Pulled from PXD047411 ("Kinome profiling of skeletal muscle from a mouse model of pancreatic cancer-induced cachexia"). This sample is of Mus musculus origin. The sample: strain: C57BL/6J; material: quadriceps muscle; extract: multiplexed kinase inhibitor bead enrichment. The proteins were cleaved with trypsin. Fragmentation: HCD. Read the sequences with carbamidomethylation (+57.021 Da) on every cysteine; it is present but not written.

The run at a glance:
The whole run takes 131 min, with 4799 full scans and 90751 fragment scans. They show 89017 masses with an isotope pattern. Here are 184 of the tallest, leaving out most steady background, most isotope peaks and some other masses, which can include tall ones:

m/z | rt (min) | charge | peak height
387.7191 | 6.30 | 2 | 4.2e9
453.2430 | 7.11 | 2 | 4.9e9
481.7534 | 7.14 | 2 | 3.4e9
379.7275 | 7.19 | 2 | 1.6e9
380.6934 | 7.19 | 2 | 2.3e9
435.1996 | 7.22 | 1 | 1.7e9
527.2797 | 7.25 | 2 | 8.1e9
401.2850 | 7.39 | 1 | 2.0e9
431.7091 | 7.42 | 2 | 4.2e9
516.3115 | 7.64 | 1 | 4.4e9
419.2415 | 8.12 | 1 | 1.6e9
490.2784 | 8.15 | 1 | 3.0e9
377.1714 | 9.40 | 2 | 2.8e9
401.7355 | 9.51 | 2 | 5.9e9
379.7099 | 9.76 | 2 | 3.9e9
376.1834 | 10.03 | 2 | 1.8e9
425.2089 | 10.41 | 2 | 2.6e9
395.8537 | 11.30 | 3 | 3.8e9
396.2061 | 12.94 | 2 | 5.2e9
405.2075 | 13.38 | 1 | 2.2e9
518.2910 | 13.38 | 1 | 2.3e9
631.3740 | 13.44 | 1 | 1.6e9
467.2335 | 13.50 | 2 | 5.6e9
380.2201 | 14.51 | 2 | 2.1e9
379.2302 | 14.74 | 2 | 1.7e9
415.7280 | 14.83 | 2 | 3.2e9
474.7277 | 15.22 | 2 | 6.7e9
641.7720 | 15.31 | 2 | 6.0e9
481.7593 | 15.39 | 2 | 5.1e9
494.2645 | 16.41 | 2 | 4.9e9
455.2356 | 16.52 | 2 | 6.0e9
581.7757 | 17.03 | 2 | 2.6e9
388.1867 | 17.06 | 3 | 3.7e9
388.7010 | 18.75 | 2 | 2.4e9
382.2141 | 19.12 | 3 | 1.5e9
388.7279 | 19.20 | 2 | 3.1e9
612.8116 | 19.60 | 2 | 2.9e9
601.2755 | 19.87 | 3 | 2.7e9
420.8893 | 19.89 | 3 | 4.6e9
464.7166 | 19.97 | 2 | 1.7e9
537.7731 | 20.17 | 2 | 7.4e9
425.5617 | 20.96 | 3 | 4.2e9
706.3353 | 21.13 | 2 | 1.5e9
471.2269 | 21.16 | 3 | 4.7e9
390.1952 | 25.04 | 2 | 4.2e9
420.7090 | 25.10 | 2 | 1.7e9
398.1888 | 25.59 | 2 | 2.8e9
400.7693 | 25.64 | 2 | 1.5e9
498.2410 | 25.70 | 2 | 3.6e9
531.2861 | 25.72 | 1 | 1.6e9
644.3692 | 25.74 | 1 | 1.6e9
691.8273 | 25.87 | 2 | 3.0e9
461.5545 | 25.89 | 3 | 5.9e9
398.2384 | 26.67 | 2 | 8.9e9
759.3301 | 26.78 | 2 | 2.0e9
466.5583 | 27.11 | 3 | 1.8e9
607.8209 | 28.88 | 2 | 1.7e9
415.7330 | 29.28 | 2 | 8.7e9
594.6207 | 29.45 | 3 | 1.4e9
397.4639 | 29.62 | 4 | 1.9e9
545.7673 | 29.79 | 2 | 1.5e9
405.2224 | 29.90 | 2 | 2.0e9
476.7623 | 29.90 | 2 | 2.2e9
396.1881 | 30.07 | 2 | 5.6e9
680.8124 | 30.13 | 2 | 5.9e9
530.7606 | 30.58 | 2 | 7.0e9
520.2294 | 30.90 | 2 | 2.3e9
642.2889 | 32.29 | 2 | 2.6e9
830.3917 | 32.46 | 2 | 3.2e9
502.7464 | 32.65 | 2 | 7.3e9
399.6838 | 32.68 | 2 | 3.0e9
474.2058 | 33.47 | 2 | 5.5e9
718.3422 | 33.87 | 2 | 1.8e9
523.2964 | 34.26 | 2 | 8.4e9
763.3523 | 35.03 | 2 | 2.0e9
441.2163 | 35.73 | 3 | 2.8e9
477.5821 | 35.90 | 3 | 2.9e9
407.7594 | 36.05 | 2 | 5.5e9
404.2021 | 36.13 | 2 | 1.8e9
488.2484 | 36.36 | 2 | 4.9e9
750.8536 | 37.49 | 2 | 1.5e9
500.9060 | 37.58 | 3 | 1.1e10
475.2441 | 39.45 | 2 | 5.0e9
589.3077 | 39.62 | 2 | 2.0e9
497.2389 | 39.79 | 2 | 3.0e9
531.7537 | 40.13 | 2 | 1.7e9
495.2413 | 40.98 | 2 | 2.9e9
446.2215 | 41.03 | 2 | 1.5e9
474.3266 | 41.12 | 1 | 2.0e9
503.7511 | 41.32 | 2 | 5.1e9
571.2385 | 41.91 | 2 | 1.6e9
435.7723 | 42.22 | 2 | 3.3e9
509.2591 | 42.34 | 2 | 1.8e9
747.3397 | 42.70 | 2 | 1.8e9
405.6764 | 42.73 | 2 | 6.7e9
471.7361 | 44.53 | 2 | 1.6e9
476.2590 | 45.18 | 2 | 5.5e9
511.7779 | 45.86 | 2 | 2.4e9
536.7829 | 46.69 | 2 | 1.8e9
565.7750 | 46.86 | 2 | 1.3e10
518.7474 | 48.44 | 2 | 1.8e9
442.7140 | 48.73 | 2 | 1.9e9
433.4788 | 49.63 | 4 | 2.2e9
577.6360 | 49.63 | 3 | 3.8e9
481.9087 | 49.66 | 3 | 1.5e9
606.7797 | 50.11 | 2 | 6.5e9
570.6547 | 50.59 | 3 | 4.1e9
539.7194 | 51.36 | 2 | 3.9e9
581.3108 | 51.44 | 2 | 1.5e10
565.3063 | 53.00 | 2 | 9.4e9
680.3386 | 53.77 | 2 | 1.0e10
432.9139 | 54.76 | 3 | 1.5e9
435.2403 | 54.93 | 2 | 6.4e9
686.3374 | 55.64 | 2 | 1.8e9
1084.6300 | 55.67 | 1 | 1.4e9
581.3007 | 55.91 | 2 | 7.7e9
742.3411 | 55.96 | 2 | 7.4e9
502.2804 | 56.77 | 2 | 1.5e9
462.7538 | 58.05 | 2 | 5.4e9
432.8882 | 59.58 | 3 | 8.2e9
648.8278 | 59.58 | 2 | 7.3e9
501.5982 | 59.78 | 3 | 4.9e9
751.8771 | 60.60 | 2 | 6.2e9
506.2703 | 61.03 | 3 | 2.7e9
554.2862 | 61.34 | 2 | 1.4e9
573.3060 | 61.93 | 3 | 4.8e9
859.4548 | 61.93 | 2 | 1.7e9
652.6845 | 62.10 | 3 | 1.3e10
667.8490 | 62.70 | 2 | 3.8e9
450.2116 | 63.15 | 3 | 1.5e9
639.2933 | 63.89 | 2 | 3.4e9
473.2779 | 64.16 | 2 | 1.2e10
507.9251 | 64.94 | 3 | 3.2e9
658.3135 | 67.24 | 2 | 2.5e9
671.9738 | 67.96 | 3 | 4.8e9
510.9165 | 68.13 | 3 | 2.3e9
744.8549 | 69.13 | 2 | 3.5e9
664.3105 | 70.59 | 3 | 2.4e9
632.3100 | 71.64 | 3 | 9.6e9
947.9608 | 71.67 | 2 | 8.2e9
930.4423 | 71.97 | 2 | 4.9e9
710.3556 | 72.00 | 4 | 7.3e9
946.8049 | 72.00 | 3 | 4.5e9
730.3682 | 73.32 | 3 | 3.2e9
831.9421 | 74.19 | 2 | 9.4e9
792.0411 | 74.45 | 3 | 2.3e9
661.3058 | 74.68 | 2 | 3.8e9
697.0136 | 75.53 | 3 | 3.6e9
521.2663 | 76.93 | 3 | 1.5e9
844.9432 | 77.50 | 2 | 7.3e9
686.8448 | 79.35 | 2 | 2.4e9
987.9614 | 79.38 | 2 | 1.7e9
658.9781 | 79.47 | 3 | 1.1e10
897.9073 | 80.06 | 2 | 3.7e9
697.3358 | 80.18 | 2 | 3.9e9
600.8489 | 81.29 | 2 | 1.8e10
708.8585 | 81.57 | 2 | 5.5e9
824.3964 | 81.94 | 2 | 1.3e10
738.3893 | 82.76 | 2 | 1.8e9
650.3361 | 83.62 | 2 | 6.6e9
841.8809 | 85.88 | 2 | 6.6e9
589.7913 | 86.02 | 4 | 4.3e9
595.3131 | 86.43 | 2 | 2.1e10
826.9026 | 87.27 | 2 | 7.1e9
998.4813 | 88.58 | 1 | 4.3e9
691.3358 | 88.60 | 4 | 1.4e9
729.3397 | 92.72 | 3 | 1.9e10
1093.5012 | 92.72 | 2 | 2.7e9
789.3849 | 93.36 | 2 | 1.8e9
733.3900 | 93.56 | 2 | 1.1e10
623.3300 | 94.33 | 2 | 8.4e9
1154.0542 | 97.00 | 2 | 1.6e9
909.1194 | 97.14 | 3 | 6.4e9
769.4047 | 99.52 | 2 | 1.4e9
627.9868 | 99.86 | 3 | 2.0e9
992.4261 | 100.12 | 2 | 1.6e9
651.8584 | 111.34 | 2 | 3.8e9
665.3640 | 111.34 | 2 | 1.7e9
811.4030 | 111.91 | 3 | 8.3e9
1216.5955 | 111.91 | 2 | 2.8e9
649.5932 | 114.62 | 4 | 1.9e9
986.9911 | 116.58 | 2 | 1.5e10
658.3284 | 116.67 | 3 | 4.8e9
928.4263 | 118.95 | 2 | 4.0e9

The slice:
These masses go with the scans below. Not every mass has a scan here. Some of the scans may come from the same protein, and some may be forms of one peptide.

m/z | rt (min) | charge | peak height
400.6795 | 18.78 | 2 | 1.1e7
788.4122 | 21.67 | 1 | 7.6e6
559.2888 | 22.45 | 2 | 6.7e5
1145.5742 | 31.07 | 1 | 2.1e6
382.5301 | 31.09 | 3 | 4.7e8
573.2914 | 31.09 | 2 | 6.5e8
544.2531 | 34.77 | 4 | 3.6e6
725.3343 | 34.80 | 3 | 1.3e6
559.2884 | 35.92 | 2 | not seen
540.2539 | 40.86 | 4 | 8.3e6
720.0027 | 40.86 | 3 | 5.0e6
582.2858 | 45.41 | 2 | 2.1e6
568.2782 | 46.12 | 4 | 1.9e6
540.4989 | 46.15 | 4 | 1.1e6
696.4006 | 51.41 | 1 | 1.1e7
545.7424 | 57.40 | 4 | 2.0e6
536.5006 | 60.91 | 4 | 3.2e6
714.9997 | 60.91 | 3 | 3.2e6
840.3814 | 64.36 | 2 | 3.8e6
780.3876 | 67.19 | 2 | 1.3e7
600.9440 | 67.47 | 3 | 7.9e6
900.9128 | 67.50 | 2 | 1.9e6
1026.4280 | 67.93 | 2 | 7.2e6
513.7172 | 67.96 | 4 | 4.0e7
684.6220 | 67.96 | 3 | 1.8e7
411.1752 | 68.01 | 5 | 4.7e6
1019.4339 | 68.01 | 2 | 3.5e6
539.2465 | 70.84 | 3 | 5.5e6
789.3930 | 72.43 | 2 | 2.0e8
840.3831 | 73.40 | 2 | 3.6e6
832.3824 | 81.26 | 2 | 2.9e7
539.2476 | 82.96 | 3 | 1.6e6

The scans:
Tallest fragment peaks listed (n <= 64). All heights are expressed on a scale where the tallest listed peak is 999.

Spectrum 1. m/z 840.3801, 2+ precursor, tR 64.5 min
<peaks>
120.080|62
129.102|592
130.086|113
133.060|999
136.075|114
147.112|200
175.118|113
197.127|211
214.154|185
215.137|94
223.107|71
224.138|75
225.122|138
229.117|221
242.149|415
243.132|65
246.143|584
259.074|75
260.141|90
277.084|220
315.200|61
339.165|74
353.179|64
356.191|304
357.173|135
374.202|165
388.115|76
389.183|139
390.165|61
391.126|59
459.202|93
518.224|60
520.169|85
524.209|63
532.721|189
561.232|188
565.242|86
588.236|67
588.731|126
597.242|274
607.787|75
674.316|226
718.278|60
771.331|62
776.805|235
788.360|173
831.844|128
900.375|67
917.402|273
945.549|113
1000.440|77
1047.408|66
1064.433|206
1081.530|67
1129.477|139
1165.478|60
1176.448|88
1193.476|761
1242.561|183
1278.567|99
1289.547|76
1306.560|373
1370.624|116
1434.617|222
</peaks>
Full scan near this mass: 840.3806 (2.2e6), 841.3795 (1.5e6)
Fragment annotation:
m/z 133.06: y1
m/z 246.14: y2
m/z 374.20: y3
m/z 260.14: b2
m/z 389.18: b3
m/z 561.23: b5
m/z 674.32: b6
m/z 788.36: b7
m/z 917.40: b8
m/z 459.20: b8 2+
m/z 1064.43: b9
m/z 532.72: b9 2+
m/z 1193.48: b10
m/z 597.24: b10 2+
m/z 1306.56: b11
m/z 1434.62: b12
m/z 229.12: y2-NH3
m/z 356.19: y3-H2O
m/z 357.17: y3-NH3
m/z 771.33: b7-NH3
m/z 900.38: b8-NH3
m/z 1000.44: b9-CH4SO
m/z 1047.41: b9-NH3
m/z 524.21: b9-NH3 2+
m/z 1129.48: b10-CH4SO
m/z 1176.45: b10-NH3
m/z 588.24: b10-H2O 2+
m/z 588.73: b10-NH3 2+
m/z 1242.56: b11-CH4SO
m/z 1370.62: b12-CH4SO
m/z 1165.48: a10
m/z 1278.57: a11
m/z 214.15: int IQ-CO
m/z 215.14: int EI-CO
m/z 225.12: int EI-H2O
m/z 242.15: int IQ
m/z 243.13: int EI
m/z 259.07: int EM(ox)-H2O
m/z 277.08: int EM(ox)
m/z 390.17: int M(ox)EI
m/z 391.13: int NEM(ox)
m/z 518.22: int M(ox)EIQ
m/z 520.17: int NEM(ox)E
Matches:
* KMEGDLNEM(ox)EIQLN | 99%

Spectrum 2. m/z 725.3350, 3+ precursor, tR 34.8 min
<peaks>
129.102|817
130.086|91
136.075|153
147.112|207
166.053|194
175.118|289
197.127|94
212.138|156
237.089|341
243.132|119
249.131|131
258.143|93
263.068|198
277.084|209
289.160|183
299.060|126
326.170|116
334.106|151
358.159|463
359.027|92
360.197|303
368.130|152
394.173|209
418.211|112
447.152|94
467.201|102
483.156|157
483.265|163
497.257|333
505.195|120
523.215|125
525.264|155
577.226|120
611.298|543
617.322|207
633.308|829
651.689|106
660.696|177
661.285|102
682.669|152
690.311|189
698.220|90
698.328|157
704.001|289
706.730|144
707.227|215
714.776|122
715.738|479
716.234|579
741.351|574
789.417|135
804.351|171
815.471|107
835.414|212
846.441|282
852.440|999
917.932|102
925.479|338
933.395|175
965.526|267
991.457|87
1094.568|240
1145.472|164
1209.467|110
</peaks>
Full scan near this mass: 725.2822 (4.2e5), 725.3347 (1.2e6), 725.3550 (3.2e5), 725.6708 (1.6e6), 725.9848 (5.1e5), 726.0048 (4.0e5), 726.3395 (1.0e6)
Fragment annotation:
m/z 175.12: y1
m/z 289.16: y2
m/z 360.20: y3
m/z 497.26: y4
m/z 249.13: y4 2+
m/z 611.30: y5
m/z 852.44: y7
m/z 965.53: y8
m/z 483.27: y8 2+
m/z 1094.57: y9
m/z 577.23: b5
m/z 690.31: b6
m/z 804.35: b7
m/z 933.40: b8
m/z 467.20: b8 2+
m/z 1209.47: b10
m/z 835.41: y7-NH3
m/z 418.21: y7-NH3 2+
m/z 212.14: b2-CH4SO
m/z 1145.47: b10-CH4SO
m/z 704.00: p-CH4SO 3+
m/z 334.11: int M(ox)EG
Matches:
* KM(ox)EGDLNEM(ox)EIQLNHANR | 99%

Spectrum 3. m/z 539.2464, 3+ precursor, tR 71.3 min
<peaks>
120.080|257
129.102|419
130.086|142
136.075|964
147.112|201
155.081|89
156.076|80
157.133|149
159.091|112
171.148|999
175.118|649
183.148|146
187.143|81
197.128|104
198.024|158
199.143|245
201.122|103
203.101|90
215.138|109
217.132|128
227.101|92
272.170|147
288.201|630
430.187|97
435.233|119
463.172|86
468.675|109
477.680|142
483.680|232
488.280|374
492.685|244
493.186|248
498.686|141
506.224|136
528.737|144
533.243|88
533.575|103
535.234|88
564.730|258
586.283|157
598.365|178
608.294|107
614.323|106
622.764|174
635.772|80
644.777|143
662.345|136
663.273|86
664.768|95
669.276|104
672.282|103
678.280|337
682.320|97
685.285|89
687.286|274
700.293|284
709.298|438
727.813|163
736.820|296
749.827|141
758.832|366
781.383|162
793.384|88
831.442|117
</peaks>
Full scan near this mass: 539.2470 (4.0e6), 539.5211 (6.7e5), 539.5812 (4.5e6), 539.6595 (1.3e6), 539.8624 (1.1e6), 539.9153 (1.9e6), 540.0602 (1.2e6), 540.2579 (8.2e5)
Fragment annotation:
m/z 175.12: y1
m/z 288.20: y2
m/z 488.28: y4
m/z 644.78: y11 2+
m/z 430.19: y11 3+
m/z 709.30: y12 2+
m/z 758.83: y13 2+
m/z 506.22: y13 3+
m/z 199.14: b2
m/z 635.77: y11-H2O 2+
m/z 700.29: y12-H2O 2+
m/z 749.83: y13-H2O 2+
m/z 171.15: a2
m/z 533.24: p-H2O 3+
m/z 533.58: p-NH3 3+
Matches:
* VVESMQSTLDAEIR and a calcium ion in place of two protons (+37.947 Da), position not fixed by the fragments | 40%

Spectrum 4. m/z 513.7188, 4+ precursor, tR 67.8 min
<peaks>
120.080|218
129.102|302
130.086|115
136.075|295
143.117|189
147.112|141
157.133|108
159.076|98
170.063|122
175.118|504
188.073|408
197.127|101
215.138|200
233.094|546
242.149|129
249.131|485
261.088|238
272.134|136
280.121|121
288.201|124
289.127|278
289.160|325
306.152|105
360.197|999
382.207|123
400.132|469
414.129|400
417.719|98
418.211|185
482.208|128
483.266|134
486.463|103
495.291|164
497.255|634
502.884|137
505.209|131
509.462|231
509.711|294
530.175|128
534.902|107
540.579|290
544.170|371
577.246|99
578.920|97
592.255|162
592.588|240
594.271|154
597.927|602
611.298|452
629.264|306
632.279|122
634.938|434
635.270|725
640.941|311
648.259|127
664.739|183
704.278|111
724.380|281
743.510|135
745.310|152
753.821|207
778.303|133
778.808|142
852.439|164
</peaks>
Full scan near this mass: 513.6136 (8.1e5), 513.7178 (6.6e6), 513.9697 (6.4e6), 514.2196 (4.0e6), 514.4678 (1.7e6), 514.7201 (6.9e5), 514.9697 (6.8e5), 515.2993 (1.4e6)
Relative to scan 2, the neutral mass is about 122.14 Da lighter. Shared peaks include scan 2's y1, y2, y3, y4, y4 2+, y5, y7 and y8 2+.
Fragment annotation:
m/z 175.12: y1
m/z 289.16: y2
m/z 360.20: y3
m/z 497.26: y4
m/z 249.13: y4 2+
m/z 611.30: y5
m/z 306.15: y5 2+
m/z 724.38: y6
m/z 852.44: y7
m/z 483.27: y8 2+
m/z 753.82: y12 2+
m/z 502.88: y12 3+
m/z 540.58: y13 3+
m/z 578.92: y14 3+
m/z 597.93: y15 3+
m/z 640.94: y16 3+
m/z 261.09: b2
m/z 272.13: y2-NH3
m/z 594.27: y5-NH3
m/z 418.21: y7-NH3 2+
m/z 745.31: y12-NH3 2+
m/z 233.09: a2
m/z 509.46: p-NH3 4+
m/z 242.15: int IQ
m/z 509.71: p-NH3 4+ 13C
Matches:
* MEGDLNEMEIQLNHANR, carrying a calcium ion in place of two protons (+37.947 Da) at an undetermined site | 90%

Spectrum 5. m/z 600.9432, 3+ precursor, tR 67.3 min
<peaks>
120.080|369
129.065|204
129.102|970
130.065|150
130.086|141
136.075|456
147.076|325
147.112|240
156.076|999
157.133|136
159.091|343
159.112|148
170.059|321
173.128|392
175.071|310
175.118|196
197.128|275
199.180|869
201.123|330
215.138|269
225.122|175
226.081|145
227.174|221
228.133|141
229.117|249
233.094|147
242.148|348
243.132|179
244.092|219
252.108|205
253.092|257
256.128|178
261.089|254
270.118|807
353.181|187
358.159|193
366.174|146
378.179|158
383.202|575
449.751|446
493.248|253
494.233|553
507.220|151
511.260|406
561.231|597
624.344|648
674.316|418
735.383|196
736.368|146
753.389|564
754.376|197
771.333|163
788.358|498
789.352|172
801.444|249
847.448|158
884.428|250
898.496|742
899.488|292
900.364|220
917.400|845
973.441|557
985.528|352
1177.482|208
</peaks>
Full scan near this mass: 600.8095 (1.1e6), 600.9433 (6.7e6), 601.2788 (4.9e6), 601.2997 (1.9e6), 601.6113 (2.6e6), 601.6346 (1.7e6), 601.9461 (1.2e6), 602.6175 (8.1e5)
Relative to scan 1, this peptide measures about 121.06 Da heavier. The peaks in common include scan 1's b5, b6, b7 and b8.
Fragment annotation:
m/z 156.08: y1
m/z 270.12: y2
m/z 383.20: y3
m/z 511.26: y4
m/z 624.34: y5
m/z 753.39: y6
m/z 884.43: y7
m/z 561.23: b5
m/z 674.32: b6
m/z 788.36: b7
m/z 917.40: b8
m/z 1177.48: b10
m/z 252.11: y2-H2O
m/z 253.09: y2-NH3
m/z 366.17: y3-NH3
m/z 493.25: y4-H2O
m/z 494.23: y4-NH3
m/z 735.38: y6-H2O
m/z 771.33: b7-NH3
Matches:
* KMEGDLNEMEIQLNH | 99%

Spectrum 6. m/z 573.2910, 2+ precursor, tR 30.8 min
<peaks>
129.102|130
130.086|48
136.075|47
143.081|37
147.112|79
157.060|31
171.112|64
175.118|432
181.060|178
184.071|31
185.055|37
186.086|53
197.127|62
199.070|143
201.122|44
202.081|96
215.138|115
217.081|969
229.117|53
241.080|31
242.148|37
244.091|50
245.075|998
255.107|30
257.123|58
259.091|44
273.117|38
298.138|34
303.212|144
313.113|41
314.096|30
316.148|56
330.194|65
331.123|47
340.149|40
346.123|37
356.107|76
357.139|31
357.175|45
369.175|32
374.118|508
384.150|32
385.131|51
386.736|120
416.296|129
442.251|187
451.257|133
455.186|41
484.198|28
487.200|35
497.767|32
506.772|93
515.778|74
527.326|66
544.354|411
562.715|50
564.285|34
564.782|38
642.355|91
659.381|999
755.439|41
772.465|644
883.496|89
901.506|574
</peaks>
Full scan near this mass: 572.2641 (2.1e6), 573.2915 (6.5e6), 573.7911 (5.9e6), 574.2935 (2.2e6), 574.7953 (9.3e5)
Fragment annotation:
m/z 175.12: y1
m/z 303.21: y2
m/z 416.30: y3
m/z 544.35: y4
m/z 659.38: y5
m/z 330.19: y5 2+
m/z 772.47: y6
m/z 386.74: y6 2+
m/z 901.51: y7
m/z 451.26: y7 2+
m/z 515.78: y8 2+
m/z 245.08: b2
m/z 374.12: b3
m/z 487.20: b4
m/z 527.33: y4-NH3
m/z 642.36: y5-NH3
m/z 755.44: y6-NH3
m/z 883.50: y7-H2O
m/z 442.25: y7-H2O 2+
m/z 506.77: y8-H2O 2+
m/z 356.11: b3-H2O
m/z 217.08: a2
m/z 346.12: a3
m/z 564.29: p-H2O 2+
m/z 564.78: p-NH3 2+
m/z 201.12: int ID-CO
m/z 229.12: int ID
m/z 241.08: int EE-H2O
m/z 242.15: int QL
m/z 244.09: int DQ
m/z 259.09: int EE
m/z 357.18: int IDQ
Matches:
* DEEIDQLKR | 99%

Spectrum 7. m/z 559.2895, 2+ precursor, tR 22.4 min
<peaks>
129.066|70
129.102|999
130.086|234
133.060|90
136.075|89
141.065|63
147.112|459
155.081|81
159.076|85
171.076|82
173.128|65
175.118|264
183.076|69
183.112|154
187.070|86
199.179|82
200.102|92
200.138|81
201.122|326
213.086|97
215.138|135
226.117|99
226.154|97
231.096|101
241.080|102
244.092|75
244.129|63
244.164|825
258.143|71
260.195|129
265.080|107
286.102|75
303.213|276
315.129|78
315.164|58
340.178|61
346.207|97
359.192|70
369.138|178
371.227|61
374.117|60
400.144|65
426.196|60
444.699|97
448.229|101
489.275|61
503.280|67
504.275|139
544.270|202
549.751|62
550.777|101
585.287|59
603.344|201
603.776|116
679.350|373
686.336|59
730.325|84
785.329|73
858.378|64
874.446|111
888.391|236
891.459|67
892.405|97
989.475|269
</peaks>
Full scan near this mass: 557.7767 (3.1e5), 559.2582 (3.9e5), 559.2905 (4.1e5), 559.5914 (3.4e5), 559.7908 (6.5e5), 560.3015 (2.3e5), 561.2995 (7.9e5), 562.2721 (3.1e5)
Fragment annotation:
m/z 147.11: y1
m/z 260.20: y2
m/z 503.28: y4
m/z 874.45: y7
m/z 989.48: y8
m/z 244.13: b2
m/z 730.33: b6
m/z 858.38: b7
m/z 129.10: y1-H2O
m/z 130.09: y1-NH3
m/z 371.23: y3-NH3
m/z 226.12: b2-H2O
m/z 550.78: p-NH3 2+
Matches:
* KDEEIDQLK | 99%

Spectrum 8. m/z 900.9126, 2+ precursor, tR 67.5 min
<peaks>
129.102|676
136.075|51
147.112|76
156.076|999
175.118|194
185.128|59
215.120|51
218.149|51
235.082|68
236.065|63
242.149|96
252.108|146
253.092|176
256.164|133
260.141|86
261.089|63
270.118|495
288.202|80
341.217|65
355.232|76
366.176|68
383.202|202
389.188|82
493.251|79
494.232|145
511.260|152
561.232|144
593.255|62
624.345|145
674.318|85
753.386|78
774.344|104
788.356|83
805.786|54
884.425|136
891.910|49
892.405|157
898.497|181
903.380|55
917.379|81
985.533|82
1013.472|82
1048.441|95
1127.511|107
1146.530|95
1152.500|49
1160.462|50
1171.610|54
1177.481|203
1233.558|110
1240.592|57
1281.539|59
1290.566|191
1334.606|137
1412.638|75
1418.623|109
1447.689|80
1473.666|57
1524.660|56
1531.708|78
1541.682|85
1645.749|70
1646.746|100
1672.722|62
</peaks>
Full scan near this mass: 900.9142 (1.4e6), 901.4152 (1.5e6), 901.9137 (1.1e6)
Same neutral mass as scan 5, in a different charge state and at about the same time. Shared peaks include scan 5's b10, y1, y2, y3, y4, y5, y6 and y7.
Fragment annotation:
m/z 156.08: y1
m/z 270.12: y2
m/z 383.20: y3
m/z 511.26: y4
m/z 624.35: y5
m/z 753.39: y6
m/z 884.43: y7
m/z 1013.47: y8
m/z 1127.51: y9
m/z 1240.59: y10
m/z 1412.64: y12
m/z 1541.68: y13
m/z 1672.72: y14
m/z 260.14: b2
m/z 389.19: b3
m/z 561.23: b5
m/z 674.32: b6
m/z 788.36: b7
m/z 1048.44: b9
m/z 1177.48: b10
m/z 1290.57: b11
m/z 1418.62: b12
m/z 1531.71: b13
m/z 1645.75: b14
m/z 252.11: y2-H2O
m/z 253.09: y2-NH3
m/z 366.18: y3-NH3
m/z 493.25: y4-H2O
m/z 494.23: y4-NH3
m/z 1524.66: y13-NH3
m/z 1160.46: b10-NH3
m/z 891.91: p-H2O 2+
m/z 892.41: p-NH3 2+
m/z 242.15: int IQ
m/z 261.09: int ME
m/z 355.23: int IQL
m/z 1646.75: b14 13C
Matches:
* KMEGDLNEMEIQLNH | 99%

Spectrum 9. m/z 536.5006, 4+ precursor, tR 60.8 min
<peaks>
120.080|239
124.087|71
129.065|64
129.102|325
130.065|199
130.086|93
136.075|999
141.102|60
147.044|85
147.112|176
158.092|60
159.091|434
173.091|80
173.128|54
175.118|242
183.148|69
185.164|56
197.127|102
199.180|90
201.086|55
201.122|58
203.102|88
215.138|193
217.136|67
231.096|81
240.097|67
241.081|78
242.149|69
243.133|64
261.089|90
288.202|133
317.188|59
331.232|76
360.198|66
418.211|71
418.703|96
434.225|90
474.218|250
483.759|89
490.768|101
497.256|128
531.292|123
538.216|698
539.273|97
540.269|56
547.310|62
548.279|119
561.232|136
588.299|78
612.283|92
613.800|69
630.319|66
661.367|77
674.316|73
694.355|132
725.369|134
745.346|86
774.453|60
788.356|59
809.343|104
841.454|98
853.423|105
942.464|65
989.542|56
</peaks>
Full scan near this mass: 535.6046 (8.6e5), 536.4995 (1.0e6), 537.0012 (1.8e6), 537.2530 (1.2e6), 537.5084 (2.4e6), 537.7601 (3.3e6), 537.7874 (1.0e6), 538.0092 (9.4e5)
Relative to scan 2, this peptide measures about 31.01 Da lighter. Shared peaks include scan 2's y1, y3 and y4.
Fragment annotation:
m/z 175.12: y1
m/z 360.20: y3
m/z 497.26: y4
m/z 612.28: y5
m/z 725.37: y6
m/z 853.42: y7
m/z 483.76: y8 2+
m/z 548.28: y9 2+
m/z 613.80: y10 2+
m/z 561.23: b5
m/z 674.32: b6
m/z 788.36: b7
m/z 158.09: y1-NH3
m/z 418.70: y7-NH3 2+
m/z 539.27: y9-H2O 2+
Matches:
* KMEGDLNEMEIQLN(deam)HANR | 99%

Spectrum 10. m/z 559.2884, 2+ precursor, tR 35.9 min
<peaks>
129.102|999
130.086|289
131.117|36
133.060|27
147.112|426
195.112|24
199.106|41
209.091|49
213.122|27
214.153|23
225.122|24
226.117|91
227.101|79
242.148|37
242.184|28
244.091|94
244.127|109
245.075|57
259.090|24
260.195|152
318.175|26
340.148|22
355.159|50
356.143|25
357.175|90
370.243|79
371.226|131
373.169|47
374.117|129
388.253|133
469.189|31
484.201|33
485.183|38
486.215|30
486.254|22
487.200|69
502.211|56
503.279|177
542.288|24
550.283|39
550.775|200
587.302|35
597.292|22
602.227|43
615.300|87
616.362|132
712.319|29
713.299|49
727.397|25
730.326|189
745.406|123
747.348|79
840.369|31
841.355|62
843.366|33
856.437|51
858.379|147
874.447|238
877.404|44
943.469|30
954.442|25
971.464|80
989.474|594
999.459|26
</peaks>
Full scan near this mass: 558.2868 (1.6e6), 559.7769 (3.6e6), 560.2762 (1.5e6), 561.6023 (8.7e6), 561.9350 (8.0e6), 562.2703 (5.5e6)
Same precursor as scan 7, but 14 min later. The peaks in common include scan 7's b2, b6, b7, y1, y2, y4, y7 and y8.
Fragment annotation:
m/z 147.11: y1
m/z 260.20: y2
m/z 388.25: y3
m/z 503.28: y4
m/z 616.36: y5
m/z 745.41: y6
m/z 874.45: y7
m/z 989.47: y8
m/z 244.13: b2
m/z 373.17: b3
m/z 502.21: b4
m/z 615.30: b5
m/z 730.33: b6
m/z 858.38: b7
m/z 971.46: b8
m/z 129.10: y1-H2O
m/z 130.09: y1-NH3
m/z 242.18: y2-H2O
m/z 370.24: y3-H2O
m/z 371.23: y3-NH3
m/z 486.25: y4-NH3
m/z 727.40: y6-H2O
m/z 856.44: y7-H2O
m/z 226.12: b2-H2O
m/z 227.10: b2-NH3
m/z 355.16: b3-H2O
m/z 356.14: b3-NH3
m/z 484.20: b4-H2O
m/z 485.18: b4-NH3
m/z 713.30: b6-NH3
m/z 840.37: b7-H2O
m/z 841.36: b7-NH3
m/z 954.44: b8-NH3
m/z 587.30: a5
m/z 943.47: a8
m/z 550.28: p-H2O 2+
m/z 550.78: p-NH3 2+
m/z 214.15: int QL-CO
m/z 242.15: int QL
m/z 244.09: int DQ
m/z 245.08: int DE
m/z 259.09: int EE
m/z 357.18: int IDQ
m/z 374.12: int DEE
m/z 486.22: int EIDQ
m/z 487.20: int DEEI
Matches:
* KDEEIDQLK | 99%

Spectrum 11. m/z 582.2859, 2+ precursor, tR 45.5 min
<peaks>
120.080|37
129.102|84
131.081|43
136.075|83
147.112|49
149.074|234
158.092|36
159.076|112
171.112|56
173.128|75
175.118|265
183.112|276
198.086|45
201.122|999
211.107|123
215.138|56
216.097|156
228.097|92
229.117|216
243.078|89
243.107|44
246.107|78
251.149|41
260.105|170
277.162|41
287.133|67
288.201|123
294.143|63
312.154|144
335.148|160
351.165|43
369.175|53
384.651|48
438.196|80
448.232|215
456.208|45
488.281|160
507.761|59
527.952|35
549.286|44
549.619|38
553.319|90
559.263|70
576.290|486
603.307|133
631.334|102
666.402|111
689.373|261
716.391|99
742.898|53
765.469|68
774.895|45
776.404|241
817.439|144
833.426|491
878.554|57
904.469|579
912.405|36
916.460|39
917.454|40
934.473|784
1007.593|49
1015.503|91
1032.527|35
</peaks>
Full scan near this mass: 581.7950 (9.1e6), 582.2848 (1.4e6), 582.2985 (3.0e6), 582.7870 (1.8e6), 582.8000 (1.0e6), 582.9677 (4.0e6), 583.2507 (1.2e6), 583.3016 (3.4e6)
Fragment annotation:
m/z 175.12: y1
m/z 288.20: y2
m/z 488.28: y4
m/z 603.31: y5
m/z 716.39: y6
m/z 817.44: y7
m/z 904.47: y8
m/z 1032.53: y9
m/z 260.11: b2
m/z 158.09: y1-NH3
m/z 1015.50: y9-NH3
m/z 507.76: y9-H2O 2+
m/z 243.08: b2-NH3
Matches:
* MQSTLDAEIR | 99%

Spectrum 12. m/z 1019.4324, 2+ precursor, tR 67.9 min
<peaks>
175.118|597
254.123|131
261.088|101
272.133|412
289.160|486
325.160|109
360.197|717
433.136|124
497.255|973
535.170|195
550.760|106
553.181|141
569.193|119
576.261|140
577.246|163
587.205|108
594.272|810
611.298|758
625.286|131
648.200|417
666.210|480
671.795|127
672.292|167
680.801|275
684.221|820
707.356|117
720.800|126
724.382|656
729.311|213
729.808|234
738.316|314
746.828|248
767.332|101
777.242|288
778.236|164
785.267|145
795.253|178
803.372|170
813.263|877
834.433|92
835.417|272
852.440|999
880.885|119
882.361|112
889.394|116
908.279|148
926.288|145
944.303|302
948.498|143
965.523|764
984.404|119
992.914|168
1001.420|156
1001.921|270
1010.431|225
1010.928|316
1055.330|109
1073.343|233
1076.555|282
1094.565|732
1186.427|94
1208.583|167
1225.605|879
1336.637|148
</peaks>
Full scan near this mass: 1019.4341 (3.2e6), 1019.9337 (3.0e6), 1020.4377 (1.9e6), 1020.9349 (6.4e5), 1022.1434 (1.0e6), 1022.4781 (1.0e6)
Fragment annotation: none made
Matches: no reliable match

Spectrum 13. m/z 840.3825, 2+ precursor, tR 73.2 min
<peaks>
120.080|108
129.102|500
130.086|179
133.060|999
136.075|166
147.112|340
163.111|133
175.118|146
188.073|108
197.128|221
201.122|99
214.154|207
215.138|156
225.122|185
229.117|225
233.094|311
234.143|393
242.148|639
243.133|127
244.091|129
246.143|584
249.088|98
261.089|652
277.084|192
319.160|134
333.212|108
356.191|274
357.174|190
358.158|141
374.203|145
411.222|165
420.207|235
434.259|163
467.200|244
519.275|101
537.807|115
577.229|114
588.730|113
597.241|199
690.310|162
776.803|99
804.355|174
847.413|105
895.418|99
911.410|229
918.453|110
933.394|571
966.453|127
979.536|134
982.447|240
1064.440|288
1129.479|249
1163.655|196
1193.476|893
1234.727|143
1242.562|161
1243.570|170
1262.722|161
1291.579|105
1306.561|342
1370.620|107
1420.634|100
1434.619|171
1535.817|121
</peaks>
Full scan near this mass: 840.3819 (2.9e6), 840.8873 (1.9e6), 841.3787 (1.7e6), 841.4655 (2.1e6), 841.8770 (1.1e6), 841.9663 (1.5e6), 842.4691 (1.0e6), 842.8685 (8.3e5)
The same precursor as scan 1, but 9 min later. A modification may sit on another residue here, which would move the fragments between the two sites. The peaks in common include that scan's b9, b10, b10 2+, b11, b12, y1, y2 and y3.
Fragment annotation:
m/z 133.06: y1
m/z 246.14: y2
m/z 374.20: y3
m/z 577.23: b5
m/z 690.31: b6
m/z 804.36: b7
m/z 933.39: b8
m/z 467.20: b8 2+
m/z 1064.44: b9
m/z 1193.48: b10
m/z 597.24: b10 2+
m/z 1306.56: b11
m/z 1434.62: b12
m/z 229.12: y2-NH3
m/z 356.19: y3-H2O
m/z 357.17: y3-NH3
m/z 1129.48: b10-CH4SO
m/z 588.73: b10-NH3 2+
m/z 1242.56: b11-CH4SO
m/z 1370.62: b12-CH4SO
m/z 1243.57: b11-CH4SO 13C
Matches:
* KM(ox)EGDLNEMEIQLN | 99%

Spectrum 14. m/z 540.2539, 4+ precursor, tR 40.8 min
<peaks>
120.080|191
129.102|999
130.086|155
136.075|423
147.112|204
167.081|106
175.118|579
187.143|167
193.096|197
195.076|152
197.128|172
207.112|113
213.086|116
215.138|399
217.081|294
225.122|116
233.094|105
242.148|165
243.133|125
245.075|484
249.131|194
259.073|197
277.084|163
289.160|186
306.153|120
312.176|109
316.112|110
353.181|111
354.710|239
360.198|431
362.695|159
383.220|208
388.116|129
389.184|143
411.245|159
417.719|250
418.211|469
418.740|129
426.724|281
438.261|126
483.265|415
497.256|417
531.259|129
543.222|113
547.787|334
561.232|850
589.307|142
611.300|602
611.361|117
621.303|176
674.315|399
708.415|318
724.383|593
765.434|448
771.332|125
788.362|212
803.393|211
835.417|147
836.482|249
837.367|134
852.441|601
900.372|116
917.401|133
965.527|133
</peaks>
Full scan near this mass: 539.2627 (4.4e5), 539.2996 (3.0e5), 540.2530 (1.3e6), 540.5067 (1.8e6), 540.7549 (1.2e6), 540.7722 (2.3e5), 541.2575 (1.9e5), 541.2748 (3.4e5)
Against scan 2, the neutral mass is about 16.00 Da lighter. The peaks in common include that scan's y2, y3, y4, y4 2+, y5, y7, y8 and y8 2+. Shifted by that mass: that scan's b5 to 561.23, b6 to 674.32, b7 to 788.36, b8 to 917.40.
Fragment annotation:
m/z 175.12: y1
m/z 289.16: y2
m/z 360.20: y3
m/z 497.26: y4
m/z 249.13: y4 2+
m/z 611.30: y5
m/z 306.15: y5 2+
m/z 724.38: y6
m/z 362.70: y6 2+
m/z 852.44: y7
m/z 426.72: y7 2+
m/z 965.53: y8
m/z 483.27: y8 2+
m/z 547.79: y9 2+
m/z 621.30: y10 2+
m/z 389.18: b3
m/z 561.23: b5
m/z 674.32: b6
m/z 788.36: b7
m/z 917.40: b8
m/z 835.42: y7-NH3
m/z 418.21: y7-NH3 2+
m/z 589.31: y10-CH4SO 2+
m/z 543.22: b5-H2O
m/z 771.33: b7-NH3
m/z 900.37: b8-NH3
m/z 215.14: int EI-CO
m/z 225.12: int EI-H2O
m/z 242.15: int IQ
m/z 243.13: int EI
m/z 259.07: int EM(ox)-H2O
m/z 277.08: int EM(ox)
Matches:
* KMEGDLNEM(ox)EIQLNHANR | 99%

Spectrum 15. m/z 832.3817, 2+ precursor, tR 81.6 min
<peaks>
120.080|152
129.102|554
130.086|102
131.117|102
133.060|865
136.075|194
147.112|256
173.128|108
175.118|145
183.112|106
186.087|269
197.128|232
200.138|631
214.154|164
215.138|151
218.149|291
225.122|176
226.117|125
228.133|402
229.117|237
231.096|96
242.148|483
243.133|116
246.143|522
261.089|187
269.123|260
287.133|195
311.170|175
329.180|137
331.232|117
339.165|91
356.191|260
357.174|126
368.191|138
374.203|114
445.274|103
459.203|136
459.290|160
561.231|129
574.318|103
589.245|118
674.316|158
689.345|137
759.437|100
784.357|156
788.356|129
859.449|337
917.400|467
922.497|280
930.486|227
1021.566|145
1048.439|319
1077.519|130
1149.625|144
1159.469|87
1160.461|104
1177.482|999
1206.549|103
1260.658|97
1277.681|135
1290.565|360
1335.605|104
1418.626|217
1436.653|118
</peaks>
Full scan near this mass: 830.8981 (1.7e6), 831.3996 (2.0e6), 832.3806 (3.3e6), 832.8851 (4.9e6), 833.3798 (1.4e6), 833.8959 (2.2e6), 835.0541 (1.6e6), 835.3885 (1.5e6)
Relative to scan 1, the neutral mass is about 16.00 Da lighter. Recurring here: that scan's b5, b6, b7, b8, b8 2+, y1, y2 and y3. Shifted by that mass, divided by the ion's charge: that scan's b9 to 1048.44, b10 to 1177.48, b10 2+ to 589.25, b11 to 1290.57, b12 to 1418.63.
Fragment annotation:
m/z 133.06: y1
m/z 246.14: y2
m/z 374.20: y3
m/z 561.23: b5
m/z 674.32: b6
m/z 788.36: b7
m/z 917.40: b8
m/z 459.20: b8 2+
m/z 1048.44: b9
m/z 1177.48: b10
m/z 589.25: b10 2+
m/z 1290.57: b11
m/z 1418.63: b12
m/z 228.13: y2-H2O
m/z 229.12: y2-NH3
m/z 356.19: y3-H2O
m/z 357.17: y3-NH3
m/z 1159.47: b10-H2O
m/z 1160.46: b10-NH3
Matches:
* KMEGDLNEMEIQLN | 99%

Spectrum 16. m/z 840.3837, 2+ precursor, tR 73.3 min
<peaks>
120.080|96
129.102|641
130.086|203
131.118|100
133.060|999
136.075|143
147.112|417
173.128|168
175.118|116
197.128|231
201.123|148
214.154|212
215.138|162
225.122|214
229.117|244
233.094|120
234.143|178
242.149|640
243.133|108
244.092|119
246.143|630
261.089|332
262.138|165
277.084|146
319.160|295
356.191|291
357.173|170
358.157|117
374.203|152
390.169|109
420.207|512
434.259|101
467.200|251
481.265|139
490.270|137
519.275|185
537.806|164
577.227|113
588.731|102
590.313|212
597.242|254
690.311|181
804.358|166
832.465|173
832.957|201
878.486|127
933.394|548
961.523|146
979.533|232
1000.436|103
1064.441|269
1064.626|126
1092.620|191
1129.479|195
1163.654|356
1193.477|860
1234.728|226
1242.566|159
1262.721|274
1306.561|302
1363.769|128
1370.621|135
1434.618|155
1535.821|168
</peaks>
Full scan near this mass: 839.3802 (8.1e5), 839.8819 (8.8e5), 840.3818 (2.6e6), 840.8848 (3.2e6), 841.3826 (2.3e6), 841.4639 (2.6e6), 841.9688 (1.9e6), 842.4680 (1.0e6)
The same precursor as scan 13 and at about the same time. Recurring here: scan 13's b9, b10, b10 2+, b11, b12, y1, y2 and y3.
Fragment annotation:
m/z 133.06: y1
m/z 246.14: y2
m/z 374.20: y3
m/z 577.23: b5
m/z 690.31: b6
m/z 804.36: b7
m/z 933.39: b8
m/z 467.20: b8 2+
m/z 1064.44: b9
m/z 1193.48: b10
m/z 597.24: b10 2+
m/z 1306.56: b11
m/z 1434.62: b12
m/z 229.12: y2-NH3
m/z 356.19: y3-H2O
m/z 357.17: y3-NH3
m/z 1000.44: b9-CH4SO
m/z 1129.48: b10-CH4SO
m/z 588.73: b10-NH3 2+
m/z 1242.57: b11-CH4SO
m/z 1370.62: b12-CH4SO
Matches:
* KM(ox)EGDLNEMEIQLN | 99%

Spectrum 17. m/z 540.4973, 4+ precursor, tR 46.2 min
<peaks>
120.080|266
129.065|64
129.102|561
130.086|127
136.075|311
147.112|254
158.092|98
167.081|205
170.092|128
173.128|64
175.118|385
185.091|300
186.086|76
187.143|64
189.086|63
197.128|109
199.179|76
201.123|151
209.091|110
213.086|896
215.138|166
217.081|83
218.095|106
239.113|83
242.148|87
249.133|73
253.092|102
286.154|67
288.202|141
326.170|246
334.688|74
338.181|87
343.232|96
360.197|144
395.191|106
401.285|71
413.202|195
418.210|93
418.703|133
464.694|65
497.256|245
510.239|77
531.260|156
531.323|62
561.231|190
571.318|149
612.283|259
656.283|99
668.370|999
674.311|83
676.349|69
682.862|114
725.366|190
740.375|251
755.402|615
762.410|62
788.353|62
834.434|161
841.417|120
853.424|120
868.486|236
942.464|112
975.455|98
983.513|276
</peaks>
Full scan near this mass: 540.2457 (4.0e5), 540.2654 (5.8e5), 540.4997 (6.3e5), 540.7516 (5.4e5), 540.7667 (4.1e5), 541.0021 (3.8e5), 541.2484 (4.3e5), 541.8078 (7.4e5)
Relative to scan 14, this peptide measures about 0.97 Da heavier. Shared peaks include that scan's b5, b6, b7, y1, y3, y4 and y4 2+. Shifted by that mass: scan 14's y5 to 612.28, y6 to 725.37, y7 to 853.42.
Fragment annotation:
m/z 175.12: y1
m/z 360.20: y3
m/z 497.26: y4
m/z 249.13: y4 2+
m/z 612.28: y5
m/z 725.37: y6
m/z 853.42: y7
m/z 561.23: b5
m/z 674.31: b6
m/z 788.35: b7
m/z 158.09: y1-NH3
m/z 418.70: y7-NH3 2+
Matches:
* KMEGDLNEM(ox)EIQLN(deam)HANR | 99%

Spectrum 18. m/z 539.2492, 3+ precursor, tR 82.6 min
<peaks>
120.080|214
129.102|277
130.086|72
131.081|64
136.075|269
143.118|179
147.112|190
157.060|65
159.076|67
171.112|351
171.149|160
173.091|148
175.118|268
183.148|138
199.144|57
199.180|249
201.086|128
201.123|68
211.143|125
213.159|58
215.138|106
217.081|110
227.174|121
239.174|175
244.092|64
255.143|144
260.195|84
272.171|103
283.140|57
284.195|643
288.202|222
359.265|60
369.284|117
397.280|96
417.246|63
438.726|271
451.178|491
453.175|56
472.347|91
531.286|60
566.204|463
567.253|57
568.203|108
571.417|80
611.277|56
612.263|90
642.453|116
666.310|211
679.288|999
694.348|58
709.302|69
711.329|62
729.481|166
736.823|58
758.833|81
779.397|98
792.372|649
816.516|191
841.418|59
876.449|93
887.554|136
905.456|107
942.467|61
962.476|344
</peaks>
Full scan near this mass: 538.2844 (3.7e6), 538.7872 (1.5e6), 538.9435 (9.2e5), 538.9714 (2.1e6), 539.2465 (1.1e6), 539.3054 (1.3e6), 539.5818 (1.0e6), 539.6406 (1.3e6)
Fragment annotation:
m/z 175.12: y1
m/z 288.20: y2
m/z 417.25: y3
m/z 709.30: y12 2+
m/z 758.83: y13 2+
m/z 199.14: b2
m/z 453.18: b4
m/z 566.20: b5-H2O
m/z 171.15: a2
Matches:
* VVESMQSTLDAEIR plus a potassium ion in place of a proton (+37.956 Da), site not determined | 40%

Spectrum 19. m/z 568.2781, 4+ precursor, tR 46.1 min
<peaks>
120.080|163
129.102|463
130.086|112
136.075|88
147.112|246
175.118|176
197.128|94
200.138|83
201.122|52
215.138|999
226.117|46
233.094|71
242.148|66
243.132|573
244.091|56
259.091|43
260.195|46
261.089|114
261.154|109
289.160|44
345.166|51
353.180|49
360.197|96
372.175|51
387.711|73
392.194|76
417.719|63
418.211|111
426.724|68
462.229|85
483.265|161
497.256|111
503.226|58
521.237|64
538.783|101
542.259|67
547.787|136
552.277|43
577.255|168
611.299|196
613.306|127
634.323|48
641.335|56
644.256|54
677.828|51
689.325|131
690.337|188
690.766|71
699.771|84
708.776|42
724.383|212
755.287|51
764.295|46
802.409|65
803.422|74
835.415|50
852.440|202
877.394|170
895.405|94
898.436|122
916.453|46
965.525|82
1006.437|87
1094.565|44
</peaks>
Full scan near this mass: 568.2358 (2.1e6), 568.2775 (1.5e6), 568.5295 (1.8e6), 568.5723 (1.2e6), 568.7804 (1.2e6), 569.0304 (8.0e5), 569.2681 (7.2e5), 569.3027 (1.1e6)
Compared with scan 2, the neutral mass is about 96.10 Da heavier. Recurring here: that scan's y2, y3, y4, y5, y7, y8, y8 2+ and y9.
Fragment annotation:
m/z 175.12: y1
m/z 289.16: y2
m/z 360.20: y3
m/z 497.26: y4
m/z 611.30: y5
m/z 724.38: y6
m/z 852.44: y7
m/z 426.72: y7 2+
m/z 965.53: y8
m/z 483.27: y8 2+
m/z 1094.57: y9
m/z 547.79: y9 2+
m/z 613.31: y10 2+
m/z 677.83: y11 2+
m/z 129.10: b2 2+
m/z 130.09: b3 3+
m/z 689.33: b6
m/z 345.17: b6 2+
m/z 802.41: b7
m/z 916.45: b8
m/z 835.42: y7-NH3
m/z 418.21: y7-NH3 2+
m/z 538.78: y9-H2O 2+
m/z 898.44: b8-H2O
Matches:
* KKMEGDLNEMEIQLNHANR | 99%

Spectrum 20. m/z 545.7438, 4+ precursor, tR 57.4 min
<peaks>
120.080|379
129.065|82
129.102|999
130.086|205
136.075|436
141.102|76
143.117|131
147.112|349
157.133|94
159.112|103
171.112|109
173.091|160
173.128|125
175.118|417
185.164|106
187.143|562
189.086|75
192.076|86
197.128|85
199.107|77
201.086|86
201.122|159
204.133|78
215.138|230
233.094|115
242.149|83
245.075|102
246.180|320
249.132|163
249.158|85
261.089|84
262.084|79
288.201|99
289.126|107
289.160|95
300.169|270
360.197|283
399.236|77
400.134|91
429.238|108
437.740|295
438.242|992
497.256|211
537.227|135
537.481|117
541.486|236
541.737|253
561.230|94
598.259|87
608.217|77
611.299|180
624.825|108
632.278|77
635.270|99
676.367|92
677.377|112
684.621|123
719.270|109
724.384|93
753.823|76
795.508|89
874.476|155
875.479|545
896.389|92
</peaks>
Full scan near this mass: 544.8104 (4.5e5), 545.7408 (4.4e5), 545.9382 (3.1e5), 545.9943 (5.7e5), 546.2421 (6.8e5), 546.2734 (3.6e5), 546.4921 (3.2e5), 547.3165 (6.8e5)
Against scan 2, this peptide measures about 5.96 Da heavier. Shared peaks include that scan's y1, y2, y3, y4, y4 2+ and y5.
Fragment annotation:
m/z 175.12: y1
m/z 289.16: y2
m/z 360.20: y3
m/z 497.26: y4
m/z 249.13: y4 2+
m/z 611.30: y5
m/z 724.38: y6
m/z 632.28: y10 2+
m/z 753.82: y12 2+
m/z 896.39: y15 2+
m/z 684.62: y17 3+
m/z 561.23: b5
m/z 608.22: b10 2+
m/z 541.49: p-NH3 4+
m/z 541.74: p-NH3 4+ 13C
Matches:
* KMEGDLNEMEIQLNHANR + a potassium ion in place of a proton (+37.956 Da) (site open) | 90%

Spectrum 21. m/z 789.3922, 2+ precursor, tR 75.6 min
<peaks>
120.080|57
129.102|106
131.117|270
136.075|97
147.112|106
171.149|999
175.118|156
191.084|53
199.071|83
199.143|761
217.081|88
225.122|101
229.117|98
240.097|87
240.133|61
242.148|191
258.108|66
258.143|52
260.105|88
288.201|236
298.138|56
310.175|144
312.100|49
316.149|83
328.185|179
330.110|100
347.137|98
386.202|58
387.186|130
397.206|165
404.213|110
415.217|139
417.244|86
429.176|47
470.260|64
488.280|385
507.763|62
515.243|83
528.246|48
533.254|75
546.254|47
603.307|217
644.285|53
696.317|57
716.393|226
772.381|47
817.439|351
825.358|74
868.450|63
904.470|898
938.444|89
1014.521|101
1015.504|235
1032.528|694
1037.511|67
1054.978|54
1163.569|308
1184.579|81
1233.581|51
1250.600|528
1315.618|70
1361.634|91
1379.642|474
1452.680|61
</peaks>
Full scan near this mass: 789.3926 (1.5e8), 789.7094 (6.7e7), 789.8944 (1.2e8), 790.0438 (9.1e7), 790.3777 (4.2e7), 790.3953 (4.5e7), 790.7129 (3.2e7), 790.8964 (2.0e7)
Compared with scan 11, this peptide measures about 414.21 Da heavier. The peaks in common include scan 11's y1, y2, y4, y5, y6, y7, y8 and y9.
Fragment annotation:
m/z 175.12: y1
m/z 288.20: y2
m/z 417.24: y3
m/z 488.28: y4
m/z 603.31: y5
m/z 716.39: y6
m/z 817.44: y7
m/z 904.47: y8
m/z 1032.53: y9
m/z 1163.57: y10
m/z 1250.60: y11
m/z 1379.64: y12
m/z 199.14: b2
m/z 328.19: b3
m/z 415.22: b4
m/z 546.25: b5
m/z 1014.52: y9-H2O
m/z 1015.50: y9-NH3
m/z 507.76: y9-H2O 2+
m/z 1233.58: y11-NH3
m/z 1361.63: y12-H2O
m/z 310.18: b3-H2O
m/z 397.21: b4-H2O
m/z 528.25: b5-H2O
m/z 171.15: a2
m/z 199.07: int ES-H2O
m/z 217.08: int ES
m/z 229.12: int VE
m/z 260.11: int MQ
m/z 298.14: int VES-H2O
m/z 316.15: int VES
m/z 347.14: int SMQ
Matches:
* VVESMQSTLDAEIR | 99%

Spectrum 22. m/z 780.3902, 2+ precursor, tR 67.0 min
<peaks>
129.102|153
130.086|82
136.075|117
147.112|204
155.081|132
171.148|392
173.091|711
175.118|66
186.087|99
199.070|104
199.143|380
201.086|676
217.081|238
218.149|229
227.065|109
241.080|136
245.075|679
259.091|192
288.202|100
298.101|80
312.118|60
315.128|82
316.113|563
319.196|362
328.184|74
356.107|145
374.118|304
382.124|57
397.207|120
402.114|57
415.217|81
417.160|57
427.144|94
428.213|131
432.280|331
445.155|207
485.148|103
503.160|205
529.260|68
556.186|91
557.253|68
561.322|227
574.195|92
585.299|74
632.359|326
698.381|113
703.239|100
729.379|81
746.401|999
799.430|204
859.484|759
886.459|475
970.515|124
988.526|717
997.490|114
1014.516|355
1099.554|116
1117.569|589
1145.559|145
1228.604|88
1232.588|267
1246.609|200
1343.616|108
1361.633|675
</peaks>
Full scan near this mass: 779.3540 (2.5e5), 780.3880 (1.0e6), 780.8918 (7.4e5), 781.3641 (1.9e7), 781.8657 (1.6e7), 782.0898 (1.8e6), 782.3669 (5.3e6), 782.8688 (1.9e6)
Compared with scan 21, this peptide measures about 18.00 Da lighter. The peaks in common include scan 21's b2, b3, b4, y1 and y2. Moved by the same mass: scan 21's y5 to 585.30, y6 to 698.38, y7 to 799.43, y8 to 886.46, y9 to 1014.52.
Fragment annotation:
m/z 175.12: y1
m/z 288.20: y2
m/z 585.30: y5
m/z 698.38: y6
m/z 799.43: y7
m/z 886.46: y8
m/z 1014.52: y9
m/z 1145.56: y10
m/z 1232.59: y11
m/z 1361.63: y12
m/z 199.14: b2
m/z 328.18: b3
m/z 415.22: b4
m/z 997.49: y9-NH3
m/z 1343.62: y12-H2O
m/z 397.21: b4-H2O
m/z 171.15: a2
m/z 298.10: int D(-h2o)AE
Matches:
* VVESMQSTLD(-h2o)AEIR | 70%
* VVESMQSTLDAE(-h2o)IR | 20%

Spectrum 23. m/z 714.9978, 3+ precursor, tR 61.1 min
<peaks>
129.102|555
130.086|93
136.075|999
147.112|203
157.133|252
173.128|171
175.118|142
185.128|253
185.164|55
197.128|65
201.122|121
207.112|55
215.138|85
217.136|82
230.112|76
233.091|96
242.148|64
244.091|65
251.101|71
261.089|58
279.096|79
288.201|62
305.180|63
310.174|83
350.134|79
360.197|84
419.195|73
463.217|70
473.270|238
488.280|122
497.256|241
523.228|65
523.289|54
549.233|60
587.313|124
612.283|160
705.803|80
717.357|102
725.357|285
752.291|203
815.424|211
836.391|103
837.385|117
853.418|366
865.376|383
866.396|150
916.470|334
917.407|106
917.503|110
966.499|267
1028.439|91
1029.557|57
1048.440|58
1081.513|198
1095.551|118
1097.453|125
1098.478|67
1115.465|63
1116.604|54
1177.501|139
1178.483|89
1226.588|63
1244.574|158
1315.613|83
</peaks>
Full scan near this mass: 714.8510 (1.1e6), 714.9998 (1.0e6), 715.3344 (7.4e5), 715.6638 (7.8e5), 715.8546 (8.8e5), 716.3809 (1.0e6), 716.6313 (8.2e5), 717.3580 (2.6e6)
Same neutral mass as scan 9, at another charge and at about the same time. Shared peaks include that scan's y1, y3, y4, y5 and y7.
Fragment annotation:
m/z 175.12: y1
m/z 360.20: y3
m/z 497.26: y4
m/z 612.28: y5
m/z 853.42: y7
m/z 966.50: y8
m/z 1095.55: y9
m/z 1226.59: y10
m/z 917.41: b8
m/z 1048.44: b9
m/z 836.39: y7-NH3
Matches:
* KMEGDLNEMEIQLN(deam)HANR | 99%

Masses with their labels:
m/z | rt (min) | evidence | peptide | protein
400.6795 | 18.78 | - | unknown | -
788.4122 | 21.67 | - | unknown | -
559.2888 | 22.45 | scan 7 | KDEEIDQLK | Myh4 (or a close relative)
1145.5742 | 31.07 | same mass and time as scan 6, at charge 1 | DEEIDQLKR | Myh4 (or a close relative)
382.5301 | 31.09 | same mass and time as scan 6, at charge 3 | DEEIDQLKR | Myh4 (or a close relative)
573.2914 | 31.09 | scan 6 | DEEIDQLKR | Myh4 (or a close relative)
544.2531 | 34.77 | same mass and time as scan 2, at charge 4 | KM(ox)EGDLNEM(ox)EIQLNHANR | Myh4 (or a close relative)
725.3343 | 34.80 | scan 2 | KM(ox)EGDLNEM(ox)EIQLNHANR | Myh4 (or a close relative)
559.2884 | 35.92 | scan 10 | KDEEIDQLK | Myh4 (or a close relative)
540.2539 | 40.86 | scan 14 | KMEGDLNEM(ox)EIQLNHANR | Myh4 (or a close relative)
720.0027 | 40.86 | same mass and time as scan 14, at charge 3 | KMEGDLNEM(ox)EIQLNHANR | Myh4 (or a close relative)
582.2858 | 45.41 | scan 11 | MQSTLDAEIR | Myh4 (or a close relative)
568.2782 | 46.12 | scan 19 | KKMEGDLNEMEIQLNHANR | Myh4 (or a close relative)
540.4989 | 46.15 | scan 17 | KMEGDLNEM(ox)EIQLN(deam)HANR | Myh4 (or a close relative)
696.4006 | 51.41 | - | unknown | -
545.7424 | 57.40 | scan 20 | KMEGDLNEMEIQLNHANR with a potassium ion in place of a proton (+37.956 Da) (unlocalised) | Myh4 (or a close relative)
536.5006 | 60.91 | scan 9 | KMEGDLNEMEIQLN(deam)HANR | Myh4 (or a close relative)
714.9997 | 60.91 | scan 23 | KMEGDLNEMEIQLN(deam)HANR | Myh4 (or a close relative)
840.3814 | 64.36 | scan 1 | KMEGDLNEM(ox)EIQLN | Myh4 (or a close relative)
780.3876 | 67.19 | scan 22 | VVESMQSTLD(-h2o)AEIR (site uncertain) | Myh4 (or a close relative)
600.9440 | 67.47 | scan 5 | KMEGDLNEMEIQLNH | Myh4 (or a close relative)
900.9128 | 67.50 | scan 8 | KMEGDLNEMEIQLNH | Myh4 (or a close relative)
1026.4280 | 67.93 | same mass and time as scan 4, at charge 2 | MEGDLNEMEIQLNHANR and a calcium ion in place of two protons (+37.947 Da), position not fixed by the fragments | Myh4 (or a close relative)
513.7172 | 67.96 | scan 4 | MEGDLNEMEIQLNHANR with a calcium ion in place of two protons (+37.947 Da); the site is not settled | Myh4 (or a close relative)
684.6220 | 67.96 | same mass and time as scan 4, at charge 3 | MEGDLNEMEIQLNHANR + a calcium ion in place of two protons (+37.947 Da) (site open) | Myh4 (or a close relative)
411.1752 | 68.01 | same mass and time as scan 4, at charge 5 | MEGDLNEMEIQLNHANR and a calcium ion in place of two protons (+37.947 Da), position not fixed by the fragments | Myh4 (or a close relative)
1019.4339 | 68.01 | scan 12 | unknown | -
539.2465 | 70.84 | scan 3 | VVESMQSTLDAEIR, carrying a calcium ion in place of two protons (+37.947 Da) at an undetermined site (only a guess) | Myh4 (or a close relative), if the peptide is right
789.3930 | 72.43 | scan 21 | VVESMQSTLDAEIR | Myh4 (or a close relative)
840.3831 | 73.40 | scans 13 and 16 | KM(ox)EGDLNEMEIQLN | Myh4 (or a close relative)
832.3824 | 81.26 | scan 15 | KMEGDLNEMEIQLN | Myh4 (or a close relative)
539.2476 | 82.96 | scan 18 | VVESMQSTLDAEIR with a potassium ion in place of a proton (+37.956 Da) (unlocalised) (only a guess) | Myh4 (or a close relative), if the peptide is right

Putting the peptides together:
- Scans 1, 2, 4, 5, 6, 7, 8, 9, 10, 11, 13, 14, 15, 16, 17, 19, 20, 21, 22 and 23: 9 peptides of Myosin-4 (Myh4, Q5SX39). These scans cover residues 1583-1592, 1597-1610 and 1620-1638 of its 1939 residues. Each could also come from a close relative. Scans 3 and 18 may belong here too.